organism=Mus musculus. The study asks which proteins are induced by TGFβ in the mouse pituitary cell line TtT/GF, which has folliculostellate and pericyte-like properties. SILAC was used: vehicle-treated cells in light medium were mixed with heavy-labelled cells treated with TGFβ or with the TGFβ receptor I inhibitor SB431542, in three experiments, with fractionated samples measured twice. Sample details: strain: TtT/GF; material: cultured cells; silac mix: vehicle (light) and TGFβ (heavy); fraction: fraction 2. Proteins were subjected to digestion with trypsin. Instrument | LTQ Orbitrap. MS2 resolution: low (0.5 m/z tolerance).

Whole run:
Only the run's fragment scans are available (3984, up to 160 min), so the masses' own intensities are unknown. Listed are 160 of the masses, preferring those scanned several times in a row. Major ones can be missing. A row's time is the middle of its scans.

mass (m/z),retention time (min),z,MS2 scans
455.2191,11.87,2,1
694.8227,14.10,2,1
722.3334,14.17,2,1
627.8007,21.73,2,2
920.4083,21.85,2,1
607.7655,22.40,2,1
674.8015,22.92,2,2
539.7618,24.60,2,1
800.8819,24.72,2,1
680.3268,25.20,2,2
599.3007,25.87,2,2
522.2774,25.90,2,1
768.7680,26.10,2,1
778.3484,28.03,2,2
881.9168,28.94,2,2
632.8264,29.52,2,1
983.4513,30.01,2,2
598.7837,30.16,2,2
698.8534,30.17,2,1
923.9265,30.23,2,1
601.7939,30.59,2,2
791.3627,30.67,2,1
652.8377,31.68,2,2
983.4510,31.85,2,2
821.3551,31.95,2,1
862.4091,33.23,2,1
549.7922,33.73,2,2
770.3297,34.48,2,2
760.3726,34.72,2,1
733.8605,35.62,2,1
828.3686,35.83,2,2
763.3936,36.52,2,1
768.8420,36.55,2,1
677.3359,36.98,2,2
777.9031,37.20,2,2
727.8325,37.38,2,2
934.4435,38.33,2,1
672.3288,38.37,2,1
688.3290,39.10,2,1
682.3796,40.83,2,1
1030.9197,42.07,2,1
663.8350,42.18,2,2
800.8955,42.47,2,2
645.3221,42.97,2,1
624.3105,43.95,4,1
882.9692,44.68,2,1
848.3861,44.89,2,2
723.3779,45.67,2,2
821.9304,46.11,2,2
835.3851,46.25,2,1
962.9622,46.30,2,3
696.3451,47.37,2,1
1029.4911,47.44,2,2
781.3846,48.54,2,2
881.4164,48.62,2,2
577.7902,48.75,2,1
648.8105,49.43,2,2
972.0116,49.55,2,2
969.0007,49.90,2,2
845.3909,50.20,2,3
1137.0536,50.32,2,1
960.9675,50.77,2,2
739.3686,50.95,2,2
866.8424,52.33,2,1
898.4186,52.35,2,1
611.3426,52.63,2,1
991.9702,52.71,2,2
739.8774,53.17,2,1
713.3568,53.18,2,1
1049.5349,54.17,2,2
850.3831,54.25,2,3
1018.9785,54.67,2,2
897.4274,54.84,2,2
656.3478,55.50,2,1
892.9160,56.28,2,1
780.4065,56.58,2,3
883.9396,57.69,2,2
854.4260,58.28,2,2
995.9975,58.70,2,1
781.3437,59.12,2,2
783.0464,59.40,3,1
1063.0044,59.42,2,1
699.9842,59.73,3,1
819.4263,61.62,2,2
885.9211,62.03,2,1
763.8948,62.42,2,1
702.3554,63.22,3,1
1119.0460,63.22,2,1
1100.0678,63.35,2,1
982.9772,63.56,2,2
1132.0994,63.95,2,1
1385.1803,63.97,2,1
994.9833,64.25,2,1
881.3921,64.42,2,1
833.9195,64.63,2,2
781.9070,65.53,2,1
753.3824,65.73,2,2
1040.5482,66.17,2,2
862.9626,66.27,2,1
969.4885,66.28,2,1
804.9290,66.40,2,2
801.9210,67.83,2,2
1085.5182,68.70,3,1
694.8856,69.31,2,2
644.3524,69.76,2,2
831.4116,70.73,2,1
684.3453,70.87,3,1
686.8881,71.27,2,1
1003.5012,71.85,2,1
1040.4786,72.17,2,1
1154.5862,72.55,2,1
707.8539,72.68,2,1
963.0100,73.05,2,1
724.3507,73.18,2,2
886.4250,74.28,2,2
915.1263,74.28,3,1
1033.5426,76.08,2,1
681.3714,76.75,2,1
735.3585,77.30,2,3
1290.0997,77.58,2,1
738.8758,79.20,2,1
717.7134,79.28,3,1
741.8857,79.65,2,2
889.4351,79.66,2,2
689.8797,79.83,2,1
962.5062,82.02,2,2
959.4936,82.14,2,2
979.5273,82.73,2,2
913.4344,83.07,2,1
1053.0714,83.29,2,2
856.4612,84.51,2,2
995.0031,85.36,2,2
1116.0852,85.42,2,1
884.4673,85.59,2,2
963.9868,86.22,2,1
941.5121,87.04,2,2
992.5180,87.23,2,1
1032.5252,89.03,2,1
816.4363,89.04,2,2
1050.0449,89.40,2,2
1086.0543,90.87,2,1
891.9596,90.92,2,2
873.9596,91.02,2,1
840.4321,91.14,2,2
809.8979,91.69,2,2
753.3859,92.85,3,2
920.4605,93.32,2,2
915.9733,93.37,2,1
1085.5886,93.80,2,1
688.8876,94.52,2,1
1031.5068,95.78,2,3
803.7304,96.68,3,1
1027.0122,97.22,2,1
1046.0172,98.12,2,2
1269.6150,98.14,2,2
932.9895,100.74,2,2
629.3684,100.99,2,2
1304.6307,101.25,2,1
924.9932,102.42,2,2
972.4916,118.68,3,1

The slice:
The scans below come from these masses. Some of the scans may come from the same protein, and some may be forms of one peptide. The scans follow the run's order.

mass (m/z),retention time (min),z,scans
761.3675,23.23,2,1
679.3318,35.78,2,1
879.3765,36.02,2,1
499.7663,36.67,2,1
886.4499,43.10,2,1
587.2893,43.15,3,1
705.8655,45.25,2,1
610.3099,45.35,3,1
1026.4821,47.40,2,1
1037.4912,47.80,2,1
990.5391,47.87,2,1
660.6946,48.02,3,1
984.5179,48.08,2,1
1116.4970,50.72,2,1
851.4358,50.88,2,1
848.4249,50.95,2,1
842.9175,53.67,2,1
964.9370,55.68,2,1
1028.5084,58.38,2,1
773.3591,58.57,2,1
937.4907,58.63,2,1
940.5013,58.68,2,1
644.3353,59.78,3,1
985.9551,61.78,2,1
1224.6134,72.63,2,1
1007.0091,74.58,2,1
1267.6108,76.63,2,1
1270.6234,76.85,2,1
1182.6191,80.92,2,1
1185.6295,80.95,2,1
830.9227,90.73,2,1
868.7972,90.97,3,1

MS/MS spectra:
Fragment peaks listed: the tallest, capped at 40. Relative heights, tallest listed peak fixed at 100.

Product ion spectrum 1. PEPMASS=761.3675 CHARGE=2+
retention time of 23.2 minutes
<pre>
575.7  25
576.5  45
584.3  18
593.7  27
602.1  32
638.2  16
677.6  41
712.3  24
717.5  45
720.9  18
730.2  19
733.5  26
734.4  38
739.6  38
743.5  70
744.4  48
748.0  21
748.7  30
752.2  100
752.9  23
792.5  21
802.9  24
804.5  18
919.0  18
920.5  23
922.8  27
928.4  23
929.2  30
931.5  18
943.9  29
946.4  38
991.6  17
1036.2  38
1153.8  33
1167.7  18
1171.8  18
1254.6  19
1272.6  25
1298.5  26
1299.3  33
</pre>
Assigned peaks: 576.5 is y6 | 677.6 is y7 | 920.5 is y9 | 991.6 is y10 | 602.1 is b5 | 717.5 is b6 | 946.4 is b8 | 1171.8 is b11 | 1272.6 is b12 | 584.3 is b5-H2O | 928.4 is b8-H2O | 1254.6 is b12-H2O | 752.2 is precursor-H2O++
Hits:
1. WDQTADQTPGATPK(+6) [0.99]
Source protein: Splicing factor 3B subunit 1 (Sf3b1, Q99NB9)

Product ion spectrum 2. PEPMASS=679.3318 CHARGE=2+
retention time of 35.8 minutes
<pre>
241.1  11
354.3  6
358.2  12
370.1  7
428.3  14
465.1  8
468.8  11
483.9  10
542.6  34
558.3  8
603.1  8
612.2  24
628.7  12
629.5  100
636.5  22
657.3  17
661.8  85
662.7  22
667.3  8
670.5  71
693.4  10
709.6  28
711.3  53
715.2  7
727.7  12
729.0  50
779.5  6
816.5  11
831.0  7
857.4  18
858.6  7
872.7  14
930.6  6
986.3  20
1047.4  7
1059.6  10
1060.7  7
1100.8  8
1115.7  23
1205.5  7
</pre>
Assigned peaks: 428.3 is y3 | 542.6 is y4 | 629.5 is y5 | 857.4 is y7 | 1115.7 is y9 | 558.3 is y9++ | 816.5 is b7 | 930.6 is b8 | 1205.5 is b10 | 354.3 is b3-H2O | 711.3 is b6-H2O | 1059.6 is b9-H2O | 670.5 is precursor-H2O++ | 1060.7 is b9-H2O isotope
Hits:
1. ELEEEVSNFQK(+6) [0.99]
Source protein: Septin-11 (Septin11, Q8C1B7)

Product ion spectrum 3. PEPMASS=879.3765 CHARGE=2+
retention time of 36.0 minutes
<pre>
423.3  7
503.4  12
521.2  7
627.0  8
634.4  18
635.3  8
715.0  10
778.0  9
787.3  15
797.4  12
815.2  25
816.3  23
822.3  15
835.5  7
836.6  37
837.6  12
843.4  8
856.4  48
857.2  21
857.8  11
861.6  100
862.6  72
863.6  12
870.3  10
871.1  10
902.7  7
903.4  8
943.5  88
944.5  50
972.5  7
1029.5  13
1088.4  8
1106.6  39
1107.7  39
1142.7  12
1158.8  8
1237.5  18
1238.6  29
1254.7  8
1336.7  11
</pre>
Assigned peaks: 856.4 is y7 | 943.5 is y8 | 1106.6 is y9 | 1237.5 is y10 | 1336.7 is y11 | 521.2 is b4 | 815.2 is b6 | 902.7 is b7 | 1088.4 is y9-H2O | 503.4 is b4-H2O | 634.4 is b5-H2O | 797.4 is b6-H2O | 787.3 is a6 | 870.3 is precursor-H2O++ | 635.3 is b5-H2O isotope | 857.2 is y7 isotope | 944.5 is y8 isotope
Hits:
1. EYEVMYSPSC(cam)ETTR(+6) [0.90]
Source protein: La-related protein 4 (Larp4, Q8BWW4)

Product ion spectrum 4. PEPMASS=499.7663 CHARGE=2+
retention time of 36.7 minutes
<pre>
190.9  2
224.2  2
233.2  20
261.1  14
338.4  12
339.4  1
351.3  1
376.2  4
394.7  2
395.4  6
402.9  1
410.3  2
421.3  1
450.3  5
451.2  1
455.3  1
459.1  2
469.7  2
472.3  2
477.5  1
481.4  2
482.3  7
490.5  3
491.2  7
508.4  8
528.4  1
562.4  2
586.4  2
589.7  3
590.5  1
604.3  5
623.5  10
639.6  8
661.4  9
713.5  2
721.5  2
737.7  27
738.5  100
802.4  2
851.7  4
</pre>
Assigned peaks: 338.4 is y3 | 395.4 is y4 | 508.4 is y5 | 623.5 is y6 | 738.5 is y7 | 851.7 is y8 | 261.1 is b2 | 376.2 is b3 | 604.3 is b5 | 661.4 is b6 | 233.2 is a2
Hits:
1. FLDDLGNAK(+6) [0.99]
Source protein: BAG family molecular chaperone regulator 2 (Bag2, Q91YN9)

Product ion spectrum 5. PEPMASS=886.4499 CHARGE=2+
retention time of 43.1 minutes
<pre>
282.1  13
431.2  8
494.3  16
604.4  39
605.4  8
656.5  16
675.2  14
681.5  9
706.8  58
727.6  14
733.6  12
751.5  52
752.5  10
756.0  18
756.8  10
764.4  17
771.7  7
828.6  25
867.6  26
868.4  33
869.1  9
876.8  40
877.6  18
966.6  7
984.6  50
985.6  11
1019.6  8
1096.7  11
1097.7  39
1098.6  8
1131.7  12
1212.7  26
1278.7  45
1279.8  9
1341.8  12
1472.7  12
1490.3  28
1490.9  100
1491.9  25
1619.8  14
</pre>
Assigned peaks: 282.1 is y2 | 494.3 is y4 | 656.5 is y5 | 727.6 is y6 | 828.6 is y7 | 984.6 is y9 | 1097.7 is y10 | 1212.7 is y11 | 1341.8 is y12 | 706.8 is y13++ | 764.4 is y14++ | 431.2 is b4 | 675.2 is b6 | 1278.7 is b12 | 1490.9 is b14 | 1619.8 is b15 | 867.6 is y8-H2O | 868.4 is y8-NH3 | 966.6 is y9-H2O | 1472.7 is b14-H2O | 985.6 is y9 isotope | 1279.8 is b12 isotope | 1491.9 is b14 isotope
Hits:
1. MLDAEDIVGTAR(+6)PDEK(+6) [0.99]
Source protein: Alpha-actinin-1 (Actn1, Q7TPR4)

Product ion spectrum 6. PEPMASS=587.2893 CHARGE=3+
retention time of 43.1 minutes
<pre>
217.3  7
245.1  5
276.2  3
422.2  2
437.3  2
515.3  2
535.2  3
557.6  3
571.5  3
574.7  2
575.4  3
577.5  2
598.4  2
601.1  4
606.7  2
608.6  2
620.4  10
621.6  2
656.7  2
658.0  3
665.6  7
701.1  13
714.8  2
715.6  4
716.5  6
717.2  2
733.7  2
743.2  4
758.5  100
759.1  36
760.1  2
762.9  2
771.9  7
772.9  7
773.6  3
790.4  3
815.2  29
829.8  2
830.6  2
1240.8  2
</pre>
Relative to scan 5, the neutral mass is about 12.04 Da lighter. Shifted by that mass, divided by the ion's charge: that scan's y6 to 715.6, y13++ to 701.1, y14++ to 758.5.
Assigned peaks: 276.2 is y2 | 715.6 is y6 | 601.1 is y11++ | 665.6 is y12++ | 701.1 is y13++ | 758.5 is y14++ | 815.2 is y15++ | 245.1 is b2 | 743.2 is b14++ | 217.3 is a2
Hits:
1. MLDAEDIVGTARPDEK [0.99]
Source protein: Alpha-actinin-1 (Actn1, Q7TPR4)

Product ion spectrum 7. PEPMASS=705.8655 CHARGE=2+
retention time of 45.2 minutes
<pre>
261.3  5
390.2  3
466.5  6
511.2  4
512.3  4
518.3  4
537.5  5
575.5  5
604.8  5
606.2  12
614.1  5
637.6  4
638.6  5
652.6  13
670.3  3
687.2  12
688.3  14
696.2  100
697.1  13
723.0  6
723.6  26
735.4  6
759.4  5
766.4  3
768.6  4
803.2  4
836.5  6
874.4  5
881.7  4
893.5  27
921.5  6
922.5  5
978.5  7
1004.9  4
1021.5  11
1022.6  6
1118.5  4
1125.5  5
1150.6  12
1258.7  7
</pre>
Assigned peaks: 466.5 is y4 | 537.5 is y5 | 652.6 is y6 | 723.6 is y7 | 836.5 is y8 | 893.5 is y9 | 1021.5 is y10 | 1150.6 is y11 | 261.3 is b2 | 390.2 is b3 | 518.3 is b4 | 575.5 is b5 | 688.3 is b6 | 759.4 is b7 | 874.4 is b8 | 1258.7 is b12 | 670.3 is b6-H2O | 1022.6 is y10 isotope
Hits:
1. MEEQGLADASLLK(+6) [0.99]
Source protein: Ataxin-10 (Atxn10, P28658)

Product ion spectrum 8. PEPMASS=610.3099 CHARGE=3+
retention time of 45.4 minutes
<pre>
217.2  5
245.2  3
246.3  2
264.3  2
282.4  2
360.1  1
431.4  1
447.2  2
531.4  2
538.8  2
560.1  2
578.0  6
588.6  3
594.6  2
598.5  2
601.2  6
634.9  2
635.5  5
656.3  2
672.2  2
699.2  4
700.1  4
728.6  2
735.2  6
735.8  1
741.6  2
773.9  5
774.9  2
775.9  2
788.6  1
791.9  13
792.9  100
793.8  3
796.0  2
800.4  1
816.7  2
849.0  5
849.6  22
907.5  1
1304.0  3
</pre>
Assigned peaks: 578.0 is y10++ | 635.5 is y11++ | 700.1 is y12++ | 792.9 is y14++ | 849.6 is y15++ | 245.2 is b2 | 217.2 is a2
Hits:
1. MLDAEDIVNTAR(+6)PDEK(+6) [0.99]
Source protein: Alpha-actinin-4 (Actn4, P57780)

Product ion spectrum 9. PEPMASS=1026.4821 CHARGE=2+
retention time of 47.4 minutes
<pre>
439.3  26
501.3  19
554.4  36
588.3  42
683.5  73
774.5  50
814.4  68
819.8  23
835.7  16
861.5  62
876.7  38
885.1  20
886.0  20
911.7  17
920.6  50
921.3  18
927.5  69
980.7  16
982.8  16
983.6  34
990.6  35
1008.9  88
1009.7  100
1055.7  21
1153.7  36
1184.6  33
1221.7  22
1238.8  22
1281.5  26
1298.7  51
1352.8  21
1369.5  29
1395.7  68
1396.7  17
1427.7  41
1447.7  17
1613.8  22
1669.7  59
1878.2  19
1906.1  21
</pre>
Assigned peaks: 439.3 is y3 | 554.4 is y4 | 683.5 is y5 | 814.4 is y6 | 927.5 is y7 | 1055.7 is y8 | 1184.6 is y9 | 1298.7 is y10 | 1427.7 is y11 | 1669.7 is y13 | 835.7 is y13++ | 885.1 is y14++ | 920.6 is y15++ | 1238.8 is b11 | 1613.8 is b14 | 1906.1 is b16 | 1281.5 is y10-NH3 | 911.7 is y15-H2O++ | 980.7 is b9-NH3 | 1221.7 is b11-NH3 | 1352.8 is b12-NH3
Hits:
1. VLAVNQENEQLMEDYEK [0.99]
Source protein: Alpha-actinin-1 (Actn1, Q7TPR4)

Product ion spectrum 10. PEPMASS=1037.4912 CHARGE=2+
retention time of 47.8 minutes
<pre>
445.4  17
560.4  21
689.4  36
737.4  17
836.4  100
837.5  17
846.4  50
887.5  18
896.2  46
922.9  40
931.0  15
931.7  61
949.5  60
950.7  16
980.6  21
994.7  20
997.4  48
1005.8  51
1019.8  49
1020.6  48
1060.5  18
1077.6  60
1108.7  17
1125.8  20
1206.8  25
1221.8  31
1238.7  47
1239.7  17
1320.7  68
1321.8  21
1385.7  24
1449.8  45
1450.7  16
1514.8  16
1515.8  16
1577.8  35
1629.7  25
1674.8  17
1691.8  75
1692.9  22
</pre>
Against scan 9, the neutral mass is about 22.02 Da heavier. The peaks in common include that scan's b11. Moved by the same mass: scan 9's y6 to 836.4, y7 to 949.5, y8 to 1077.6, y10 to 1320.7, y11 to 1449.8.
Assigned peaks: 445.4 is y3 | 560.4 is y4 | 689.4 is y5 | 836.4 is y6 | 949.5 is y7 | 1077.6 is y8 | 1320.7 is y10 | 1449.8 is y11 | 1577.8 is y12 | 1691.8 is y13 | 846.4 is y13++ | 896.2 is y14++ | 931.7 is y15++ | 997.4 is b9 | 1125.8 is b10 | 1238.7 is b11 | 1385.7 is b12 | 1514.8 is b13 | 1629.7 is b14 | 1060.5 is y8-NH3 | 1674.8 is y13-NH3 | 737.4 is b7-NH3 | 980.6 is b9-NH3 | 1108.7 is b10-NH3 | 837.5 is y6 isotope | 950.7 is y7 isotope | 1239.7 is b11 isotope | 1321.8 is y10 isotope | 1450.7 is y11 isotope | 1515.8 is b13 isotope | 1692.9 is y13 isotope
Hits:
1. VLAVNQENEQLM(ox)EDYEK(+6) [0.99]
Source protein: Alpha-actinin-1 (Actn1, Q7TPR4)

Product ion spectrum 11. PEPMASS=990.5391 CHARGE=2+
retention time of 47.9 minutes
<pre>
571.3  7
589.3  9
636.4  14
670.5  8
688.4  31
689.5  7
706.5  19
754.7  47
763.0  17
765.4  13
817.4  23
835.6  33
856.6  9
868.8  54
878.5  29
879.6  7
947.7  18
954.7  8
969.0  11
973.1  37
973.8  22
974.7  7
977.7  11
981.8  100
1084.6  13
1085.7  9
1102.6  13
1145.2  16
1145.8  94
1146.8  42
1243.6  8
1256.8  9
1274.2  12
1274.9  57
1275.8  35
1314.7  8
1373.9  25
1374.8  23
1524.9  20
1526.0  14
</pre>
Assigned peaks: 636.4 is y6 | 765.4 is y7 | 878.5 is y8 | 977.7 is y9 | 1145.8 is y11 | 1274.9 is y12 | 1373.9 is y13 | 754.7 is y14++ | 868.8 is y16++ | 706.5 is b6 | 835.6 is b7 | 1102.6 is b10 | 1256.8 is y12-H2O | 589.3 is b5-H2O | 688.4 is b6-H2O | 817.4 is b7-H2O | 1084.6 is b10-H2O | 981.8 is precursor-H2O++ | 879.6 is y8 isotope | 1146.8 is y11 isotope | 1275.8 is y12 isotope | 1374.8 is y13 isotope
Hits:
1. EDLDK(+6)VEPAVIEAQNAVK(+6) [0.99]
Source protein: Cytoplasmic dynein 1 heavy chain 1 (Dync1h1, Q9JHU4)

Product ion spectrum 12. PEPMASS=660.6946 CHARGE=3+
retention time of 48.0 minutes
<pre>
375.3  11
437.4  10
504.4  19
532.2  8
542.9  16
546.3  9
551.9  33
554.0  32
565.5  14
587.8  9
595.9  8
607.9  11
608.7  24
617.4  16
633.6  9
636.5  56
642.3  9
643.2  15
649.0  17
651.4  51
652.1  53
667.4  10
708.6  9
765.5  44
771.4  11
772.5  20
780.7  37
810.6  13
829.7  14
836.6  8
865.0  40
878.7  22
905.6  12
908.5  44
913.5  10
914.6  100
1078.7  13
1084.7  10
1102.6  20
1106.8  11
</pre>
Same neutral mass as scan 11, in a different charge state and at about the same time. Recurring here: scan 11's b10, y6, y7 and y8.
Assigned peaks: 437.4 is y4 | 565.5 is y5 | 636.5 is y6 | 765.5 is y7 | 878.7 is y8 | 1102.6 is b10 | 551.9 is b10++ | 608.7 is b11++ | 708.6 is b13++ | 772.5 is b14++ | 829.7 is b15++ | 865.0 is b16++ | 1084.7 is b10-H2O | 542.9 is b10-H2O++ | 905.6 is b17-H2O++ | 914.6 is b17++ or b8-H2O
Hits:
1. EDLDK(+6)VEPAVIEAQNAVK(+6) [0.90]
Source protein: Cytoplasmic dynein 1 heavy chain 1 (Dync1h1, Q9JHU4)

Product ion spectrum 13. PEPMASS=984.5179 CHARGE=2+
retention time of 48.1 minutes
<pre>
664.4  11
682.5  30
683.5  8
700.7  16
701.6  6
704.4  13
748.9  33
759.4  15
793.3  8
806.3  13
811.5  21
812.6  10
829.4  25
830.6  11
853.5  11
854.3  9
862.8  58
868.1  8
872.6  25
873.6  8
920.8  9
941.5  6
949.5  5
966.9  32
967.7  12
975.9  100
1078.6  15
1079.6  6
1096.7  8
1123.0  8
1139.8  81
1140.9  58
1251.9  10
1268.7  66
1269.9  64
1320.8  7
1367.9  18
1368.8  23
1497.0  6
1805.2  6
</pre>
Assigned peaks: 759.4 is y7 | 872.6 is y8 | 1139.8 is y11 | 1268.7 is y12 | 1367.9 is y13 | 748.9 is y14++ | 806.3 is y15++ | 862.8 is y16++ | 700.7 is b6 | 829.4 is b7 | 1096.7 is b10 | 1251.9 is y12-NH3 | 682.5 is b6-H2O | 811.5 is b7-H2O | 1078.6 is b10-H2O | 1320.8 is b12-H2O | 1805.2 is b17-NH3 | 975.9 is precursor-H2O++ | 701.6 is b6 isotope | 830.6 is b7 isotope | 873.6 is y8 isotope | 1140.9 is y11 isotope | 1269.9 is y12 isotope
Hits:
1. EDLDKVEPAVIEAQNAVK [0.90]
Source protein: Cytoplasmic dynein 1 heavy chain 1 (Dync1h1, Q9JHU4)

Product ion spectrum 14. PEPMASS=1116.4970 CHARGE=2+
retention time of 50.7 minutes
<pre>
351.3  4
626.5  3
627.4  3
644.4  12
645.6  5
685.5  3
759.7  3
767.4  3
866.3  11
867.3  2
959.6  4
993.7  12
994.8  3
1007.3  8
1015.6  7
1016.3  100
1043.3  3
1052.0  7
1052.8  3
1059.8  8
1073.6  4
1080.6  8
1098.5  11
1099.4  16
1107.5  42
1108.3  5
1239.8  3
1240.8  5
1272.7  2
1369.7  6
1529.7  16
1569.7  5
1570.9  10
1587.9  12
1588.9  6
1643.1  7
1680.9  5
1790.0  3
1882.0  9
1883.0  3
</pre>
Assigned peaks: 351.3 is y3 | 767.4 is y7 | 993.7 is y9 | 1080.6 is y10 | 1240.8 is y11 | 1369.7 is y12 | 1529.7 is y13 | 1643.1 is y14 | 1790.0 is y15 | 1016.3 is y18++ | 1059.8 is y19++ | 1239.8 is b11 | 1882.0 is b17 | 1007.3 is y18-H2O++ | 1107.5 is precursor-H2O++ | 994.8 is y9 isotope | 1883.0 is b17 isotope
Hits:
1. NSPGSFIC(cam)EC(cam)SPESTLDPTK(+6) [0.99]
Source protein: Fibrillin-1 (Fbn1, Q61554)

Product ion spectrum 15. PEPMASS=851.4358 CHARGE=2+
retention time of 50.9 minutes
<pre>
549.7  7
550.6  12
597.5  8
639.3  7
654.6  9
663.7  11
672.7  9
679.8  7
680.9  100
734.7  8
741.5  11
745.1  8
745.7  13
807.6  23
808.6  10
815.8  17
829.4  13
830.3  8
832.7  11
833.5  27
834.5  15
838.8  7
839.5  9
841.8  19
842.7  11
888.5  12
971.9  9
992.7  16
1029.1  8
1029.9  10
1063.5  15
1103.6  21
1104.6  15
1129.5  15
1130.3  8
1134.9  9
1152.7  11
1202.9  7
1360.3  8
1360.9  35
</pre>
Assigned peaks: 663.7 is y6 | 734.7 is y7 | 992.7 is y9 | 1063.5 is y10 | 1360.9 is y13 | 680.9 is y13++ | 745.7 is y14++ | 639.3 is b6 | 839.5 is b8 | 1152.7 is b11 | 550.6 is y5 or b5-H2O | 1134.9 is y11 or b11-H2O
Hits:
1. VLEPEAAEEALENGPK(+6) [0.99]
Source protein: Golgi resident protein GCP60 (Acbd3, Q8BMP6)

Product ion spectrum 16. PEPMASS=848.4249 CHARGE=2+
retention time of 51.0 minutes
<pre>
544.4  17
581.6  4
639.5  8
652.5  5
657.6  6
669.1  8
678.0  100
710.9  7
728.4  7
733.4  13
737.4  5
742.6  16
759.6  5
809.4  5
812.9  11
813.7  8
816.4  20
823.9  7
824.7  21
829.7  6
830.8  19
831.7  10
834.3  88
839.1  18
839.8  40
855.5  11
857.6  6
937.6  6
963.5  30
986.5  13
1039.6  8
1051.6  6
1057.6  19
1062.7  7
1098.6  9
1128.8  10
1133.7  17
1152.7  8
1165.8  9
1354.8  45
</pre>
Against scan 15, the neutral mass is about 6.02 Da lighter. Shared peaks include scan 15's b11. Shifted by that mass: scan 15's y6 to 657.6, y7 to 728.4, y9 to 986.5, y10 to 1057.6, y13 to 1354.8.
Assigned peaks: 544.4 is y5 | 657.6 is y6 | 728.4 is y7 | 857.6 is y8 | 986.5 is y9 | 1057.6 is y10 | 1128.8 is y11 | 1354.8 is y13 | 678.0 is y13++ | 742.6 is y14++ | 1152.7 is b11 | 669.1 is y13-H2O++ | 733.4 is y14-H2O++ | 839.8 is precursor-H2O++
Hits:
1. VLEPEAAEEALENGPK [0.99]
Source protein: Golgi resident protein GCP60 (Acbd3, Q8BMP6)

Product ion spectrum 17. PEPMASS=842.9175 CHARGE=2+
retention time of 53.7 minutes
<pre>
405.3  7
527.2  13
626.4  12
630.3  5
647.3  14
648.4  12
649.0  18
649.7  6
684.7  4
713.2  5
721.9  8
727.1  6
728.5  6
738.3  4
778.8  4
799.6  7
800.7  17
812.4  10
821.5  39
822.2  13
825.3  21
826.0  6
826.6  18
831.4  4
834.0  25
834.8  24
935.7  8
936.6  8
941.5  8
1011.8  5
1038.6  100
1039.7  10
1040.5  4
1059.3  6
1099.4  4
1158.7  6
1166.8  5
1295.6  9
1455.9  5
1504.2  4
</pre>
Assigned peaks: 527.2 is y4 | 626.4 is y5 | 812.4 is y7 | 941.5 is y8 | 1038.6 is y9 | 1295.6 is y11 | 721.9 is y12++ | 647.3 is b5 | 1158.7 is b10 | 630.3 is b5-NH3 | 834.0 is precursor-H2O++ | 834.8 is precursor-NH3++ | 1039.7 is y9 isotope
Hits:
1. EIFEQPESVVNTMR(+6) [0.99]
Source protein: Glutamine--fructose-6-phosphate aminotransferase [isomerizing] 1 (Gfpt1, P47856)

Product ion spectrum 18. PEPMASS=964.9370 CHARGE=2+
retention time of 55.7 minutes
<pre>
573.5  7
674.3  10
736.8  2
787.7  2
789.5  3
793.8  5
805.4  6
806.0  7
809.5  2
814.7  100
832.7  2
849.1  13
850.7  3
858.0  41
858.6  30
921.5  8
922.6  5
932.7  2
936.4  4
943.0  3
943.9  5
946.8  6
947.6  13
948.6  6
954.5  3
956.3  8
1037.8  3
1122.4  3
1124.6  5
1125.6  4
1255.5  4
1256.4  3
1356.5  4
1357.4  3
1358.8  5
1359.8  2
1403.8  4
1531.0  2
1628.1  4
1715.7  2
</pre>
Assigned peaks: 573.5 is y4 | 674.3 is y5 | 789.5 is y6 | 936.4 is y7 | 1124.6 is y9 | 1358.8 is y11 | 814.7 is y14++ | 858.0 is y15++ | 805.4 is b8 | 1255.5 is b12 | 1356.5 is b13 | 849.1 is y15-H2O++ | 1122.4 is b11-H2O | 1256.4 is b12 isotope | 1357.4 is b13 isotope | 1359.8 is y11 isotope
Hits:
1. TLSPGDSFSTFDTPYC(cam)K(+6) [0.99]
Source protein: Omega-amidase NIT2 (Nit2, Q9JHW2)

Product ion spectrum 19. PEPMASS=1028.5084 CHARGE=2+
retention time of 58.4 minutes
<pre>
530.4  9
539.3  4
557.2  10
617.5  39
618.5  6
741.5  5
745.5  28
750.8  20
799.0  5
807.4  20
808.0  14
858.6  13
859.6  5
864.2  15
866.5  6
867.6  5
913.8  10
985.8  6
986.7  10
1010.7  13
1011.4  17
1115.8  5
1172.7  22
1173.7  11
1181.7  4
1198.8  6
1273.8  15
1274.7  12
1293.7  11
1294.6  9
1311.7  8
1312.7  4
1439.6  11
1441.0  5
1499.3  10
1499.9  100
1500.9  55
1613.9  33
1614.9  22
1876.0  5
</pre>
Assigned peaks: 530.4 is y3 | 617.5 is y4 | 745.5 is y5 | 858.6 is y6 | 986.7 is y7 | 1115.8 is y8 | 1172.7 is y9 | 1273.8 is y10 | 1499.9 is y12 | 750.8 is y12++ | 1613.9 is y13 | 807.4 is y13++ | 864.2 is y14++ | 913.8 is y15++ | 557.2 is b5 | 1198.8 is b11 | 1311.7 is b12 | 1439.6 is b13 | 1876.0 is b16 | 741.5 is y12-H2O++ | 539.3 is b5-H2O | 866.5 is b8-H2O | 1181.7 is b11-NH3 | 1293.7 is b12-H2O | 618.5 is y4 isotope | 859.6 is y6 isotope | 1173.7 is y9 isotope | 1274.7 is y10 isotope | 1294.6 is b12-H2O isotope | 1312.7 is b12 isotope | 1500.9 is y12 isotope | 1614.9 is y13 isotope
Hits:
1. ETVINPETGEQIQSWYR(+6) [0.99]
Source protein: Dipeptidyl peptidase 3 (Dpp3, Q99KK7)

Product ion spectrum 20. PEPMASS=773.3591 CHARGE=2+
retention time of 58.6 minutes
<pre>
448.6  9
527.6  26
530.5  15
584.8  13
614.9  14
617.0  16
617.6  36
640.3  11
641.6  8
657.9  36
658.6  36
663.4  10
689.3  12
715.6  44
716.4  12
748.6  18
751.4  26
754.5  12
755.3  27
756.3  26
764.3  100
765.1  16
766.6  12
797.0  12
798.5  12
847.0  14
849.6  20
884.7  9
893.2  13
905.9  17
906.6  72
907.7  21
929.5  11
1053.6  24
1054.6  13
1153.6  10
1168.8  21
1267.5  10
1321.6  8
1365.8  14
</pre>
Assigned peaks: 530.5 is y4 | 617.6 is y5 | 748.6 is y6 | 849.6 is y7 | 906.6 is y8 | 1053.6 is y9 | 527.6 is y9++ | 1168.8 is y10 | 658.6 is y11++ | 640.3 is b5 | 798.5 is b7 | 929.5 is b8 | 1153.6 is b10 | 1365.8 is b12 | 764.3 is precursor-H2O++ | 907.7 is y8 isotope | 1054.6 is y9 isotope
Hits:
1. DDFDFGTMSHVIR(+6) [0.99]
Source protein: NAD(P) transhydrogenase, mitochondrial (Nnt, Q61941)

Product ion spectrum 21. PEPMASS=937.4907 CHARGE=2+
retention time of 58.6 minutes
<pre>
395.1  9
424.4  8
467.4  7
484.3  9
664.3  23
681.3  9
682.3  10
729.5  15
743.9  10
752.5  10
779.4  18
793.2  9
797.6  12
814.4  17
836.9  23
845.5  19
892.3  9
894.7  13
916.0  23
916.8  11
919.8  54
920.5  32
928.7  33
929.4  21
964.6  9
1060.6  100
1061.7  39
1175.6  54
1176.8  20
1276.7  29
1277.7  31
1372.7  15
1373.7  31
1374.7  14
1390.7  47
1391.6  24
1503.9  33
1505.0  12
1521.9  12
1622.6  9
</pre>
Assigned peaks: 664.3 is y6 | 779.4 is y7 | 1060.6 is y10 | 1175.6 is y11 | 1276.7 is y12 | 1390.7 is y13 | 1503.9 is y14 | 752.5 is y14++ | 845.5 is y16++ | 484.3 is b5 | 814.4 is b8 | 1372.7 is y13-H2O | 1373.7 is y13-NH3 | 467.4 is b5-NH3 | 681.3 is b7-H2O | 682.3 is b7-NH3 | 964.6 is b10-H2O | 928.7 is precursor-H2O++ | 1061.7 is y10 isotope | 1176.8 is y11 isotope | 1374.7 is y13-NH3 isotope | 1391.6 is y13 isotope | 1505.0 is y14 isotope
Hits:
1. LASVLNTDPALDSELTSK [0.99]
Source protein: Dipeptidyl peptidase 3 (Dpp3, Q99KK7)

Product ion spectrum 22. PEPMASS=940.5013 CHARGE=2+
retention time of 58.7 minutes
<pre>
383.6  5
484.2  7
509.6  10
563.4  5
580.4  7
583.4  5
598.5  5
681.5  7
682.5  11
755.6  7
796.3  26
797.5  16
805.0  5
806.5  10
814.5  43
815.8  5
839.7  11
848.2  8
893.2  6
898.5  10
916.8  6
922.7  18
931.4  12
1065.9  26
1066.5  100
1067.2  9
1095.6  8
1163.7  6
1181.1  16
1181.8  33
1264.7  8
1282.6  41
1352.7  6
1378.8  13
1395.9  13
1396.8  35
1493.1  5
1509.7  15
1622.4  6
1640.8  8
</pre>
Against scan 21, this peptide measures about 6.02 Da heavier. Recurring here: that scan's b5 and b8. Moved by the same mass: scan 21's y10 to 1066.5, y11 to 1181.8, y12 to 1282.6, y13 to 1396.8, y14 to 1509.7.
Assigned peaks: 583.4 is y5 | 898.5 is y8 | 1066.5 is y10 | 1181.8 is y11 | 1282.6 is y12 | 1396.8 is y13 | 1509.7 is y14 | 755.6 is y14++ | 805.0 is y15++ | 484.2 is b5 | 598.5 is b6 | 814.5 is b8 | 1095.6 is b11 | 1640.8 is b16 | 1163.7 is y11-H2O | 1264.7 is y12-H2O | 839.7 is y16-H2O++ | 580.4 is b6-H2O | 681.5 is b7-H2O | 682.5 is b7-NH3 | 796.3 is b8-H2O | 931.4 is precursor-H2O++
Hits:
1. LASVLNTDPALDSELTSK(+6) [0.99]
Source protein: Dipeptidyl peptidase 3 (Dpp3, Q99KK7)

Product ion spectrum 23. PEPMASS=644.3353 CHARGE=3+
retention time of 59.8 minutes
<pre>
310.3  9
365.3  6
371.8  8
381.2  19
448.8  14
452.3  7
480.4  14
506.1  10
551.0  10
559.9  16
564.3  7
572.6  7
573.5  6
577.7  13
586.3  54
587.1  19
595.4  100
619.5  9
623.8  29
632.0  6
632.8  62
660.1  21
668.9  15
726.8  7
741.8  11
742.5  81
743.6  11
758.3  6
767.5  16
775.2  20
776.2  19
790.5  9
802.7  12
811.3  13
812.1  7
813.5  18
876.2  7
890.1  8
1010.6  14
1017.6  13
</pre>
Assigned peaks: 310.3 is y2 | 381.2 is y3 | 480.4 is y4 | 595.4 is y5 | 742.5 is y6 | 371.8 is y6++ | 813.5 is y7 | 365.3 is b3 | 790.5 is b7 | 452.3 is b8++ | 1017.6 is b9 | 559.9 is b10++ | 668.9 is b12++ | 876.2 is b16++ | 448.8 is y8-H2O++ | 1010.6 is y9-H2O | 619.5 is y11-H2O++ | 890.1 is y16-H2O++ | 551.0 is b10-H2O++ | 586.3 is b11-H2O++ | 660.1 is b12-H2O++ | 802.7 is b15-H2O++ | 743.6 is y6 isotope
Hits:
1. K(+6)DDPLTNLNTAFDVAER(+6) [0.99]
Source protein: Alpha-actinin-1 (Actn1, Q7TPR4)

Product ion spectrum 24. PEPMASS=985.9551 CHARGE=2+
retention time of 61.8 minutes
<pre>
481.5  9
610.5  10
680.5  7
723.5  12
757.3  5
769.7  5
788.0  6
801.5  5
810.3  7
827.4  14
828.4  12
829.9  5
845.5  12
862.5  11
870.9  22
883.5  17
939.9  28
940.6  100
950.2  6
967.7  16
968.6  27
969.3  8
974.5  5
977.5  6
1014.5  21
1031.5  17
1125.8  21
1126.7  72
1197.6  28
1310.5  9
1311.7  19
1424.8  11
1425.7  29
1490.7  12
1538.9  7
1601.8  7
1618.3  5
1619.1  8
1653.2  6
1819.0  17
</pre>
Assigned peaks: 481.5 is y4 | 610.5 is y5 | 723.5 is y6 | 883.5 is y7 | 940.6 is y8 | 1126.7 is y9 | 1197.6 is y10 | 1311.7 is y11 | 1425.7 is y12 | 1538.9 is y13 | 870.9 is y15++ | 845.5 is b8 | 1031.5 is b9 | 1490.7 is b13 | 1819.0 is b16 | 757.3 is b7-NH3 | 1014.5 is b9-NH3 | 1601.8 is b14-NH3 | 827.4 is b8-H2O or y14++
Hits:
1. MVSDINNAWGC(cam)LEQAEK(+6) [0.99]
Source protein: Alpha-actinin-1 (Actn1, Q7TPR4)

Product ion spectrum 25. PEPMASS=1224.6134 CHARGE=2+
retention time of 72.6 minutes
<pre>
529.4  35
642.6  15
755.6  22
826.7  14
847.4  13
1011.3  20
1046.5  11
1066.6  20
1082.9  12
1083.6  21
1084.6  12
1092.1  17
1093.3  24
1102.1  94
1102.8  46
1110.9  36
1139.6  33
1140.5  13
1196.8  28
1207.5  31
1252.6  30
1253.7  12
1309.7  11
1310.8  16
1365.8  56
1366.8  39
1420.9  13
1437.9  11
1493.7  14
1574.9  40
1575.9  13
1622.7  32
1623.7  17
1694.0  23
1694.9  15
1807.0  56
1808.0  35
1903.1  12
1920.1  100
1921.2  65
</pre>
Assigned peaks: 529.4 is y4 | 642.6 is y5 | 755.6 is y6 | 826.7 is y7 | 1083.6 is y9 | 1196.8 is y10 | 1309.7 is y11 | 1437.9 is y12 | 1574.9 is y13 | 1110.9 is y18++ | 1139.6 is b9 | 1252.6 is b10 | 1365.8 is b11 | 1694.0 is b14 | 1807.0 is b15 | 1920.1 is b16 | 1066.6 is y9-NH3 | 1420.9 is y12-NH3 | 1903.1 is b16-NH3 | 1084.6 is y9 isotope | 1140.5 is b9 isotope | 1253.7 is b10 isotope | 1366.8 is b11 isotope | 1575.9 is y13 isotope | 1694.9 is b14 isotope | 1808.0 is b15 isotope | 1921.2 is b16 isotope
Hits:
1. IDQLEC(cam)DHQLIQEALIFDNK(+6) [0.99]
Source protein: Alpha-actinin-1 (Actn1, Q7TPR4)

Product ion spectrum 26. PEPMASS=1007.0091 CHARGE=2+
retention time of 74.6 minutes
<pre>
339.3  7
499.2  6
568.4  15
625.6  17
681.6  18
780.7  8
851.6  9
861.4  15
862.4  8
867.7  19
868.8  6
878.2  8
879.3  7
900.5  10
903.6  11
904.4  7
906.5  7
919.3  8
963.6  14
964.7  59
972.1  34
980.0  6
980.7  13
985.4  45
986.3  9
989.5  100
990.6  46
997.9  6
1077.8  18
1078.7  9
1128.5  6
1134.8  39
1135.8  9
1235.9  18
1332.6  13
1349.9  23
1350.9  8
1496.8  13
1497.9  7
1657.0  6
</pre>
Assigned peaks: 339.3 is y3 | 568.4 is y5 | 681.6 is y6 | 780.7 is y7 | 867.7 is y8 | 980.7 is y9 | 1077.8 is y10 | 1134.8 is y11 | 1235.9 is y12 | 1349.9 is y13 | 1496.8 is y14 | 878.2 is y16++ | 1332.6 is b12 | 963.6 is y9-NH3 | 499.2 is b4-H2O | 861.4 is b7-H2O | 919.3 is b8-NH3 | 1128.5 is b10-H2O | 1657.0 is b15-H2O | 997.9 is precursor-H2O++ | 868.8 is y8 isotope | 1078.7 is y10 isotope | 1135.8 is y11 isotope | 1350.9 is y13 isotope | 1497.9 is y14 isotope
Hits:
1. EEEEFNTGPLSVLTQSVK(+6) [0.99]
Source protein: Small nuclear ribonucleoprotein Sm D2 (Snrpd2, P62317)

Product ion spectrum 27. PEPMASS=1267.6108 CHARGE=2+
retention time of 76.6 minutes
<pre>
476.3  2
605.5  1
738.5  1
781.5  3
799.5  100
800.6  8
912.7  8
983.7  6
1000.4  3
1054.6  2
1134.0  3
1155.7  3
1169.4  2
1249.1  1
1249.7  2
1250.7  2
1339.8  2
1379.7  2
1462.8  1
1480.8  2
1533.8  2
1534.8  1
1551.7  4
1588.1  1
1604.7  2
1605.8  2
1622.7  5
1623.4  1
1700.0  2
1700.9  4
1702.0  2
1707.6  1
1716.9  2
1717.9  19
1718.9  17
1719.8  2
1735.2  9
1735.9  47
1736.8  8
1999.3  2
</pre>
Assigned peaks: 476.3 is y4 | 799.5 is y7 | 912.7 is y8 | 983.7 is y9 | 1054.6 is y10 | 1155.7 is y11 | 1379.7 is b12 | 1480.8 is b13 | 1551.7 is b14 | 1622.7 is b15 | 1735.9 is b16 | 781.5 is y7-H2O | 1249.7 is b11-NH3 | 1462.8 is b13-H2O | 1533.8 is b14-H2O | 1604.7 is b15-H2O | 1717.9 is b16-H2O | 800.6 is y7 isotope | 1736.8 is b16 isotope
Hits:
1. VNC(cam)SDNEFTQALTAAIPPESLTR [0.90]
Source protein: MICOS complex subunit Mic60 (Immt, Q8CAQ8)

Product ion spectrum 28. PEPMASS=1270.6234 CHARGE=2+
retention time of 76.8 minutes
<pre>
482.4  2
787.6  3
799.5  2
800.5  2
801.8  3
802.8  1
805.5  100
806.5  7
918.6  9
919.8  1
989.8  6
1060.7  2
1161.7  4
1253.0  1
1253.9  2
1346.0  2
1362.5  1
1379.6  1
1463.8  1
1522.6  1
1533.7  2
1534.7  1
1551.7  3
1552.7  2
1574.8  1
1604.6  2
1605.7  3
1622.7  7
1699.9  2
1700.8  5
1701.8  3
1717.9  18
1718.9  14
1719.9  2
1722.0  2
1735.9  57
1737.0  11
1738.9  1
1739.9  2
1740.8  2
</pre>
Against scan 27, this peptide measures about 6.03 Da heavier. Recurring here: scan 27's b14, b15 and b16. Moved by the same mass: scan 27's y4 to 482.4, y7 to 805.5, y8 to 918.6, y9 to 989.8, y10 to 1060.7.
Assigned peaks: 482.4 is y4 | 805.5 is y7 | 918.6 is y8 | 989.8 is y9 | 1060.7 is y10 | 1161.7 is y11 | 1346.0 is y13 | 1722.0 is y16 | 1551.7 is b14 | 1622.7 is b15 | 1735.9 is b16 | 787.6 is y7-H2O | 1533.7 is b14-H2O | 1604.6 is b15-H2O | 1605.7 is b15-NH3 | 1717.9 is b16-H2O | 806.5 is y7 isotope | 919.8 is y8 isotope | 1552.7 is b14 isotope | 1718.9 is b16-H2O isotope | 1737.0 is b16 isotope
Hits:
1. VNC(cam)SDNEFTQALTAAIPPESLTR(+6) [0.90]
Source protein: MICOS complex subunit Mic60 (Immt, Q8CAQ8)

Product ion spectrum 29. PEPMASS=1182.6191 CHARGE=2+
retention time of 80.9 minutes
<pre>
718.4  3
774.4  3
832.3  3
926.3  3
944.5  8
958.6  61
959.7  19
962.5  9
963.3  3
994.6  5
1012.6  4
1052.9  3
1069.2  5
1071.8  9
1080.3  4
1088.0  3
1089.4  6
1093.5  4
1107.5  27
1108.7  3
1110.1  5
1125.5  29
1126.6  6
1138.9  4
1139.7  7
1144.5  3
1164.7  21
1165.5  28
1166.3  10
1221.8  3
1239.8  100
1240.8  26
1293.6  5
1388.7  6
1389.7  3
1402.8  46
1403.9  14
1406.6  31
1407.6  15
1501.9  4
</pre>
Assigned peaks: 774.4 is y7 | 958.6 is y9 | 1071.8 is y10 | 1239.8 is y12 | 1402.8 is y13 | 1501.9 is y14 | 962.5 is b9 | 1125.5 is b10 | 1293.6 is b12 | 1406.6 is b13 | 1221.8 is y12-H2O | 944.5 is b9-H2O | 1107.5 is b10-H2O | 1388.7 is b13-H2O | 959.7 is y9 isotope | 963.3 is b9 isotope | 1126.6 is b10 isotope | 1240.8 is y12 isotope | 1389.7 is b13-H2O isotope | 1403.9 is y13 isotope | 1407.6 is b13 isotope
Hits:
1. LLSSAFDEVYPALPSDVQTAIK [0.90]
Source protein: Importin-5 (Ipo5, Q8BKC5)

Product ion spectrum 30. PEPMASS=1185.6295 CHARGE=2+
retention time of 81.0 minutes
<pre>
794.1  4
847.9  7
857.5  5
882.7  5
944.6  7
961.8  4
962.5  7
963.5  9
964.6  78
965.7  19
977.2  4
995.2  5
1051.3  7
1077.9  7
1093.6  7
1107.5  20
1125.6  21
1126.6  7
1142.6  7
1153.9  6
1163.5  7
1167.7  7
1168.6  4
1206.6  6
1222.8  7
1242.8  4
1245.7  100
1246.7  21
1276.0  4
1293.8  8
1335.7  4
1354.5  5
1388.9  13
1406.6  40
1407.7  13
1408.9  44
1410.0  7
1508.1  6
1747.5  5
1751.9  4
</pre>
Against scan 29, this peptide measures about 6.02 Da heavier. Recurring here: scan 29's b9, b10, b12 and b13. Moved by the same mass: that scan's y9 to 964.6, y10 to 1077.9, y12 to 1245.7, y13 to 1408.9, y14 to 1508.1.
Assigned peaks: 964.6 is y9 | 1077.9 is y10 | 1245.7 is y12 | 1408.9 is y13 | 1508.1 is y14 | 1751.9 is y16 | 962.5 is b9 | 1125.6 is b10 | 1222.8 is b11 | 1293.8 is b12 | 1406.6 is b13 | 944.6 is b9-H2O | 1107.5 is b10-H2O | 1388.9 is b13-H2O | 965.7 is y9 isotope | 1126.6 is b10 isotope | 1246.7 is y12 isotope | 1407.7 is b13 isotope | 1410.0 is y13 isotope
Hits:
1. LLSSAFDEVYPALPSDVQTAIK(+6) [0.90]
Source protein: Importin-5 (Ipo5, Q8BKC5)

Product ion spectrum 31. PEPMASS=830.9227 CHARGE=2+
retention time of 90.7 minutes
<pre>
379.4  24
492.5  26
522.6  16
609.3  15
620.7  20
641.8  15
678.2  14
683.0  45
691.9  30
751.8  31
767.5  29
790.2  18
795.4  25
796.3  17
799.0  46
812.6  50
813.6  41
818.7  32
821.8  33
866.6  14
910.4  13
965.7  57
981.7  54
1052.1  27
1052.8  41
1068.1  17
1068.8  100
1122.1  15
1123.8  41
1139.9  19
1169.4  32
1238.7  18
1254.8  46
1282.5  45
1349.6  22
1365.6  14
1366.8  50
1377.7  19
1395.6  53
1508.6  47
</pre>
Assigned peaks: 379.4 is y3 | 492.5 is y4 | 620.7 is y5 | 751.8 is y6 | 965.7 is y8 | 1052.8 is y9 | 1123.8 is y10 | 1238.7 is y11 | 1366.8 is y12 | 609.3 is b5 | 910.4 is b8 | 1169.4 is b10 | 1282.5 is b11 | 1395.6 is b12 | 1508.6 is b13 | 1349.6 is y12-NH3 | 678.2 is b6-H2O | 1377.7 is b12-H2O | 821.8 is precursor-H2O++
Hits:
1. FM(ox)QDASDVMQLLLK(+6) [0.60]
2. FMQDASDVM(ox)QLLLK(+6) [0.35]
Source protein: Importin-5 (Ipo5, Q8BKC5)

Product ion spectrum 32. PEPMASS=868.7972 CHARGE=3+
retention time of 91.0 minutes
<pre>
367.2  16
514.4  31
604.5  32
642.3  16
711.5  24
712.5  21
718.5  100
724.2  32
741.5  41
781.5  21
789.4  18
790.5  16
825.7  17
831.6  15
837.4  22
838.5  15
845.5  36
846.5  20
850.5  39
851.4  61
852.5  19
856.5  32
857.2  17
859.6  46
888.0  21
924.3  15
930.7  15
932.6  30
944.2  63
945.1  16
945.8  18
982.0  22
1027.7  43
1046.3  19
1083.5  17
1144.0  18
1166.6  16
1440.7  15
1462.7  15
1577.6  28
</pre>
Assigned peaks: 604.5 is y5 | 718.5 is y6 | 831.6 is y7 | 930.7 is y8 | 1027.7 is y9 | 514.4 is y9++ | 932.6 is y16++ | 982.0 is y17++ | 1144.0 is y20++ | 642.3 is b6 | 741.5 is b7 | 1083.5 is b10 | 1462.7 is b13 | 1577.6 is b14 | 789.4 is b14++ | 944.2 is b17++ | 859.6 is y15-H2O++ | 851.4 is b8-H2O | 852.5 is b8-H2O isotope
Hits:
1. FGNPLLVQDVESYDPVLNPVLNR(+6) [0.90]
Source protein: Cytoplasmic dynein 1 heavy chain 1 (Dync1h1, Q9JHU4)

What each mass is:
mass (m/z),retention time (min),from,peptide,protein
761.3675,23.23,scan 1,WDQTADQTPGATPK(+6),Sf3b1
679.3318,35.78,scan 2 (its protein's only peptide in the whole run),ELEEEVSNFQK(+6),Septin11 (rests on one peptide)
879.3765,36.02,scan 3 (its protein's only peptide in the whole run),EYEVMYSPSC(cam)ETTR(+6),Larp4 (rests on one peptide)
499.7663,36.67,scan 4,FLDDLGNAK(+6),Bag2
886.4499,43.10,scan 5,MLDAEDIVGTAR(+6)PDEK(+6),Actn1
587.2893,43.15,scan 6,MLDAEDIVGTARPDEK,Actn1
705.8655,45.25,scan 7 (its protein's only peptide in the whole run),MEEQGLADASLLK(+6),Atxn10 (rests on one peptide)
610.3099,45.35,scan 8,MLDAEDIVNTAR(+6)PDEK(+6),Actn4
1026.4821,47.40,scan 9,VLAVNQENEQLMEDYEK,Actn1
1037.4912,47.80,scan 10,VLAVNQENEQLM(ox)EDYEK(+6),Actn1
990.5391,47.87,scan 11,EDLDK(+6)VEPAVIEAQNAVK(+6),Dync1h1
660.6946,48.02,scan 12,EDLDK(+6)VEPAVIEAQNAVK(+6),Dync1h1
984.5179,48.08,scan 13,EDLDKVEPAVIEAQNAVK,Dync1h1
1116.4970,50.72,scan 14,NSPGSFIC(cam)EC(cam)SPESTLDPTK(+6),Fbn1
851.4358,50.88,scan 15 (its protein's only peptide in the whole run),VLEPEAAEEALENGPK(+6),Acbd3 (rests on one peptide)
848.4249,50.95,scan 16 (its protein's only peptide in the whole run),VLEPEAAEEALENGPK,Acbd3 (rests on one peptide)
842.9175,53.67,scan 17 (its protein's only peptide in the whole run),EIFEQPESVVNTMR(+6),Gfpt1 (rests on one peptide)
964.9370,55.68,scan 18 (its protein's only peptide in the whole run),TLSPGDSFSTFDTPYC(cam)K(+6),Nit2 (rests on one peptide)
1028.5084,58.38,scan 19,ETVINPETGEQIQSWYR(+6),Dpp3
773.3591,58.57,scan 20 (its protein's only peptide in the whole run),DDFDFGTMSHVIR(+6),Nnt (rests on one peptide)
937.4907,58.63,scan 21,LASVLNTDPALDSELTSK,Dpp3
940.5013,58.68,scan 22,LASVLNTDPALDSELTSK(+6),Dpp3
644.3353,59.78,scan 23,K(+6)DDPLTNLNTAFDVAER(+6),Actn1
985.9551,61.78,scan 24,MVSDINNAWGC(cam)LEQAEK(+6),Actn1
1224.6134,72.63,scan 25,IDQLEC(cam)DHQLIQEALIFDNK(+6),Actn1
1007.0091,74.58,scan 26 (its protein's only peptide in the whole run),EEEEFNTGPLSVLTQSVK(+6),Snrpd2 (rests on one peptide)
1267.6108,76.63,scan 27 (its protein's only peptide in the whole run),VNC(cam)SDNEFTQALTAAIPPESLTR,Immt (rests on one peptide)
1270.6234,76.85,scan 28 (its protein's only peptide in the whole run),VNC(cam)SDNEFTQALTAAIPPESLTR(+6),Immt (rests on one peptide)
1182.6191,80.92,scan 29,LLSSAFDEVYPALPSDVQTAIK,Ipo5
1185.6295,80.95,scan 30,LLSSAFDEVYPALPSDVQTAIK(+6),Ipo5
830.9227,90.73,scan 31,FM(ox)QDASDVMQLLLK(+6) (site uncertain),Ipo5
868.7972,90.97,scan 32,FGNPLLVQDVESYDPVLNPVLNR(+6),Dync1h1

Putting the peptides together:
- Scans 5, 6, 9, 10, 23, 24 and 25: 5 peptides of Alpha-actinin-1 (Actn1, Q7TPR4). These scans cover residues 198-214, 221-236, 265-281, 360-376 and 685-704 of its 892 residues.
- Scans 11, 12, 13 and 32: 2 peptides of Cytoplasmic dynein 1 heavy chain 1 (Dync1h1, Q9JHU4). These scans cover residues 3278-3295 and 3627-3649 of its 4644 residues.
- Scans 19, 21 and 22: 2 peptides of Dipeptidyl peptidase 3 (Dpp3, Q99KK7). These scans cover residues 216-233 and 474-490 of its 738 residues.
- Scans 29, 30 and 31: 2 peptides of Importin-5 (Ipo5, Q8BKC5). These scans cover residues 69-90 and 573-586 of its 1097 residues.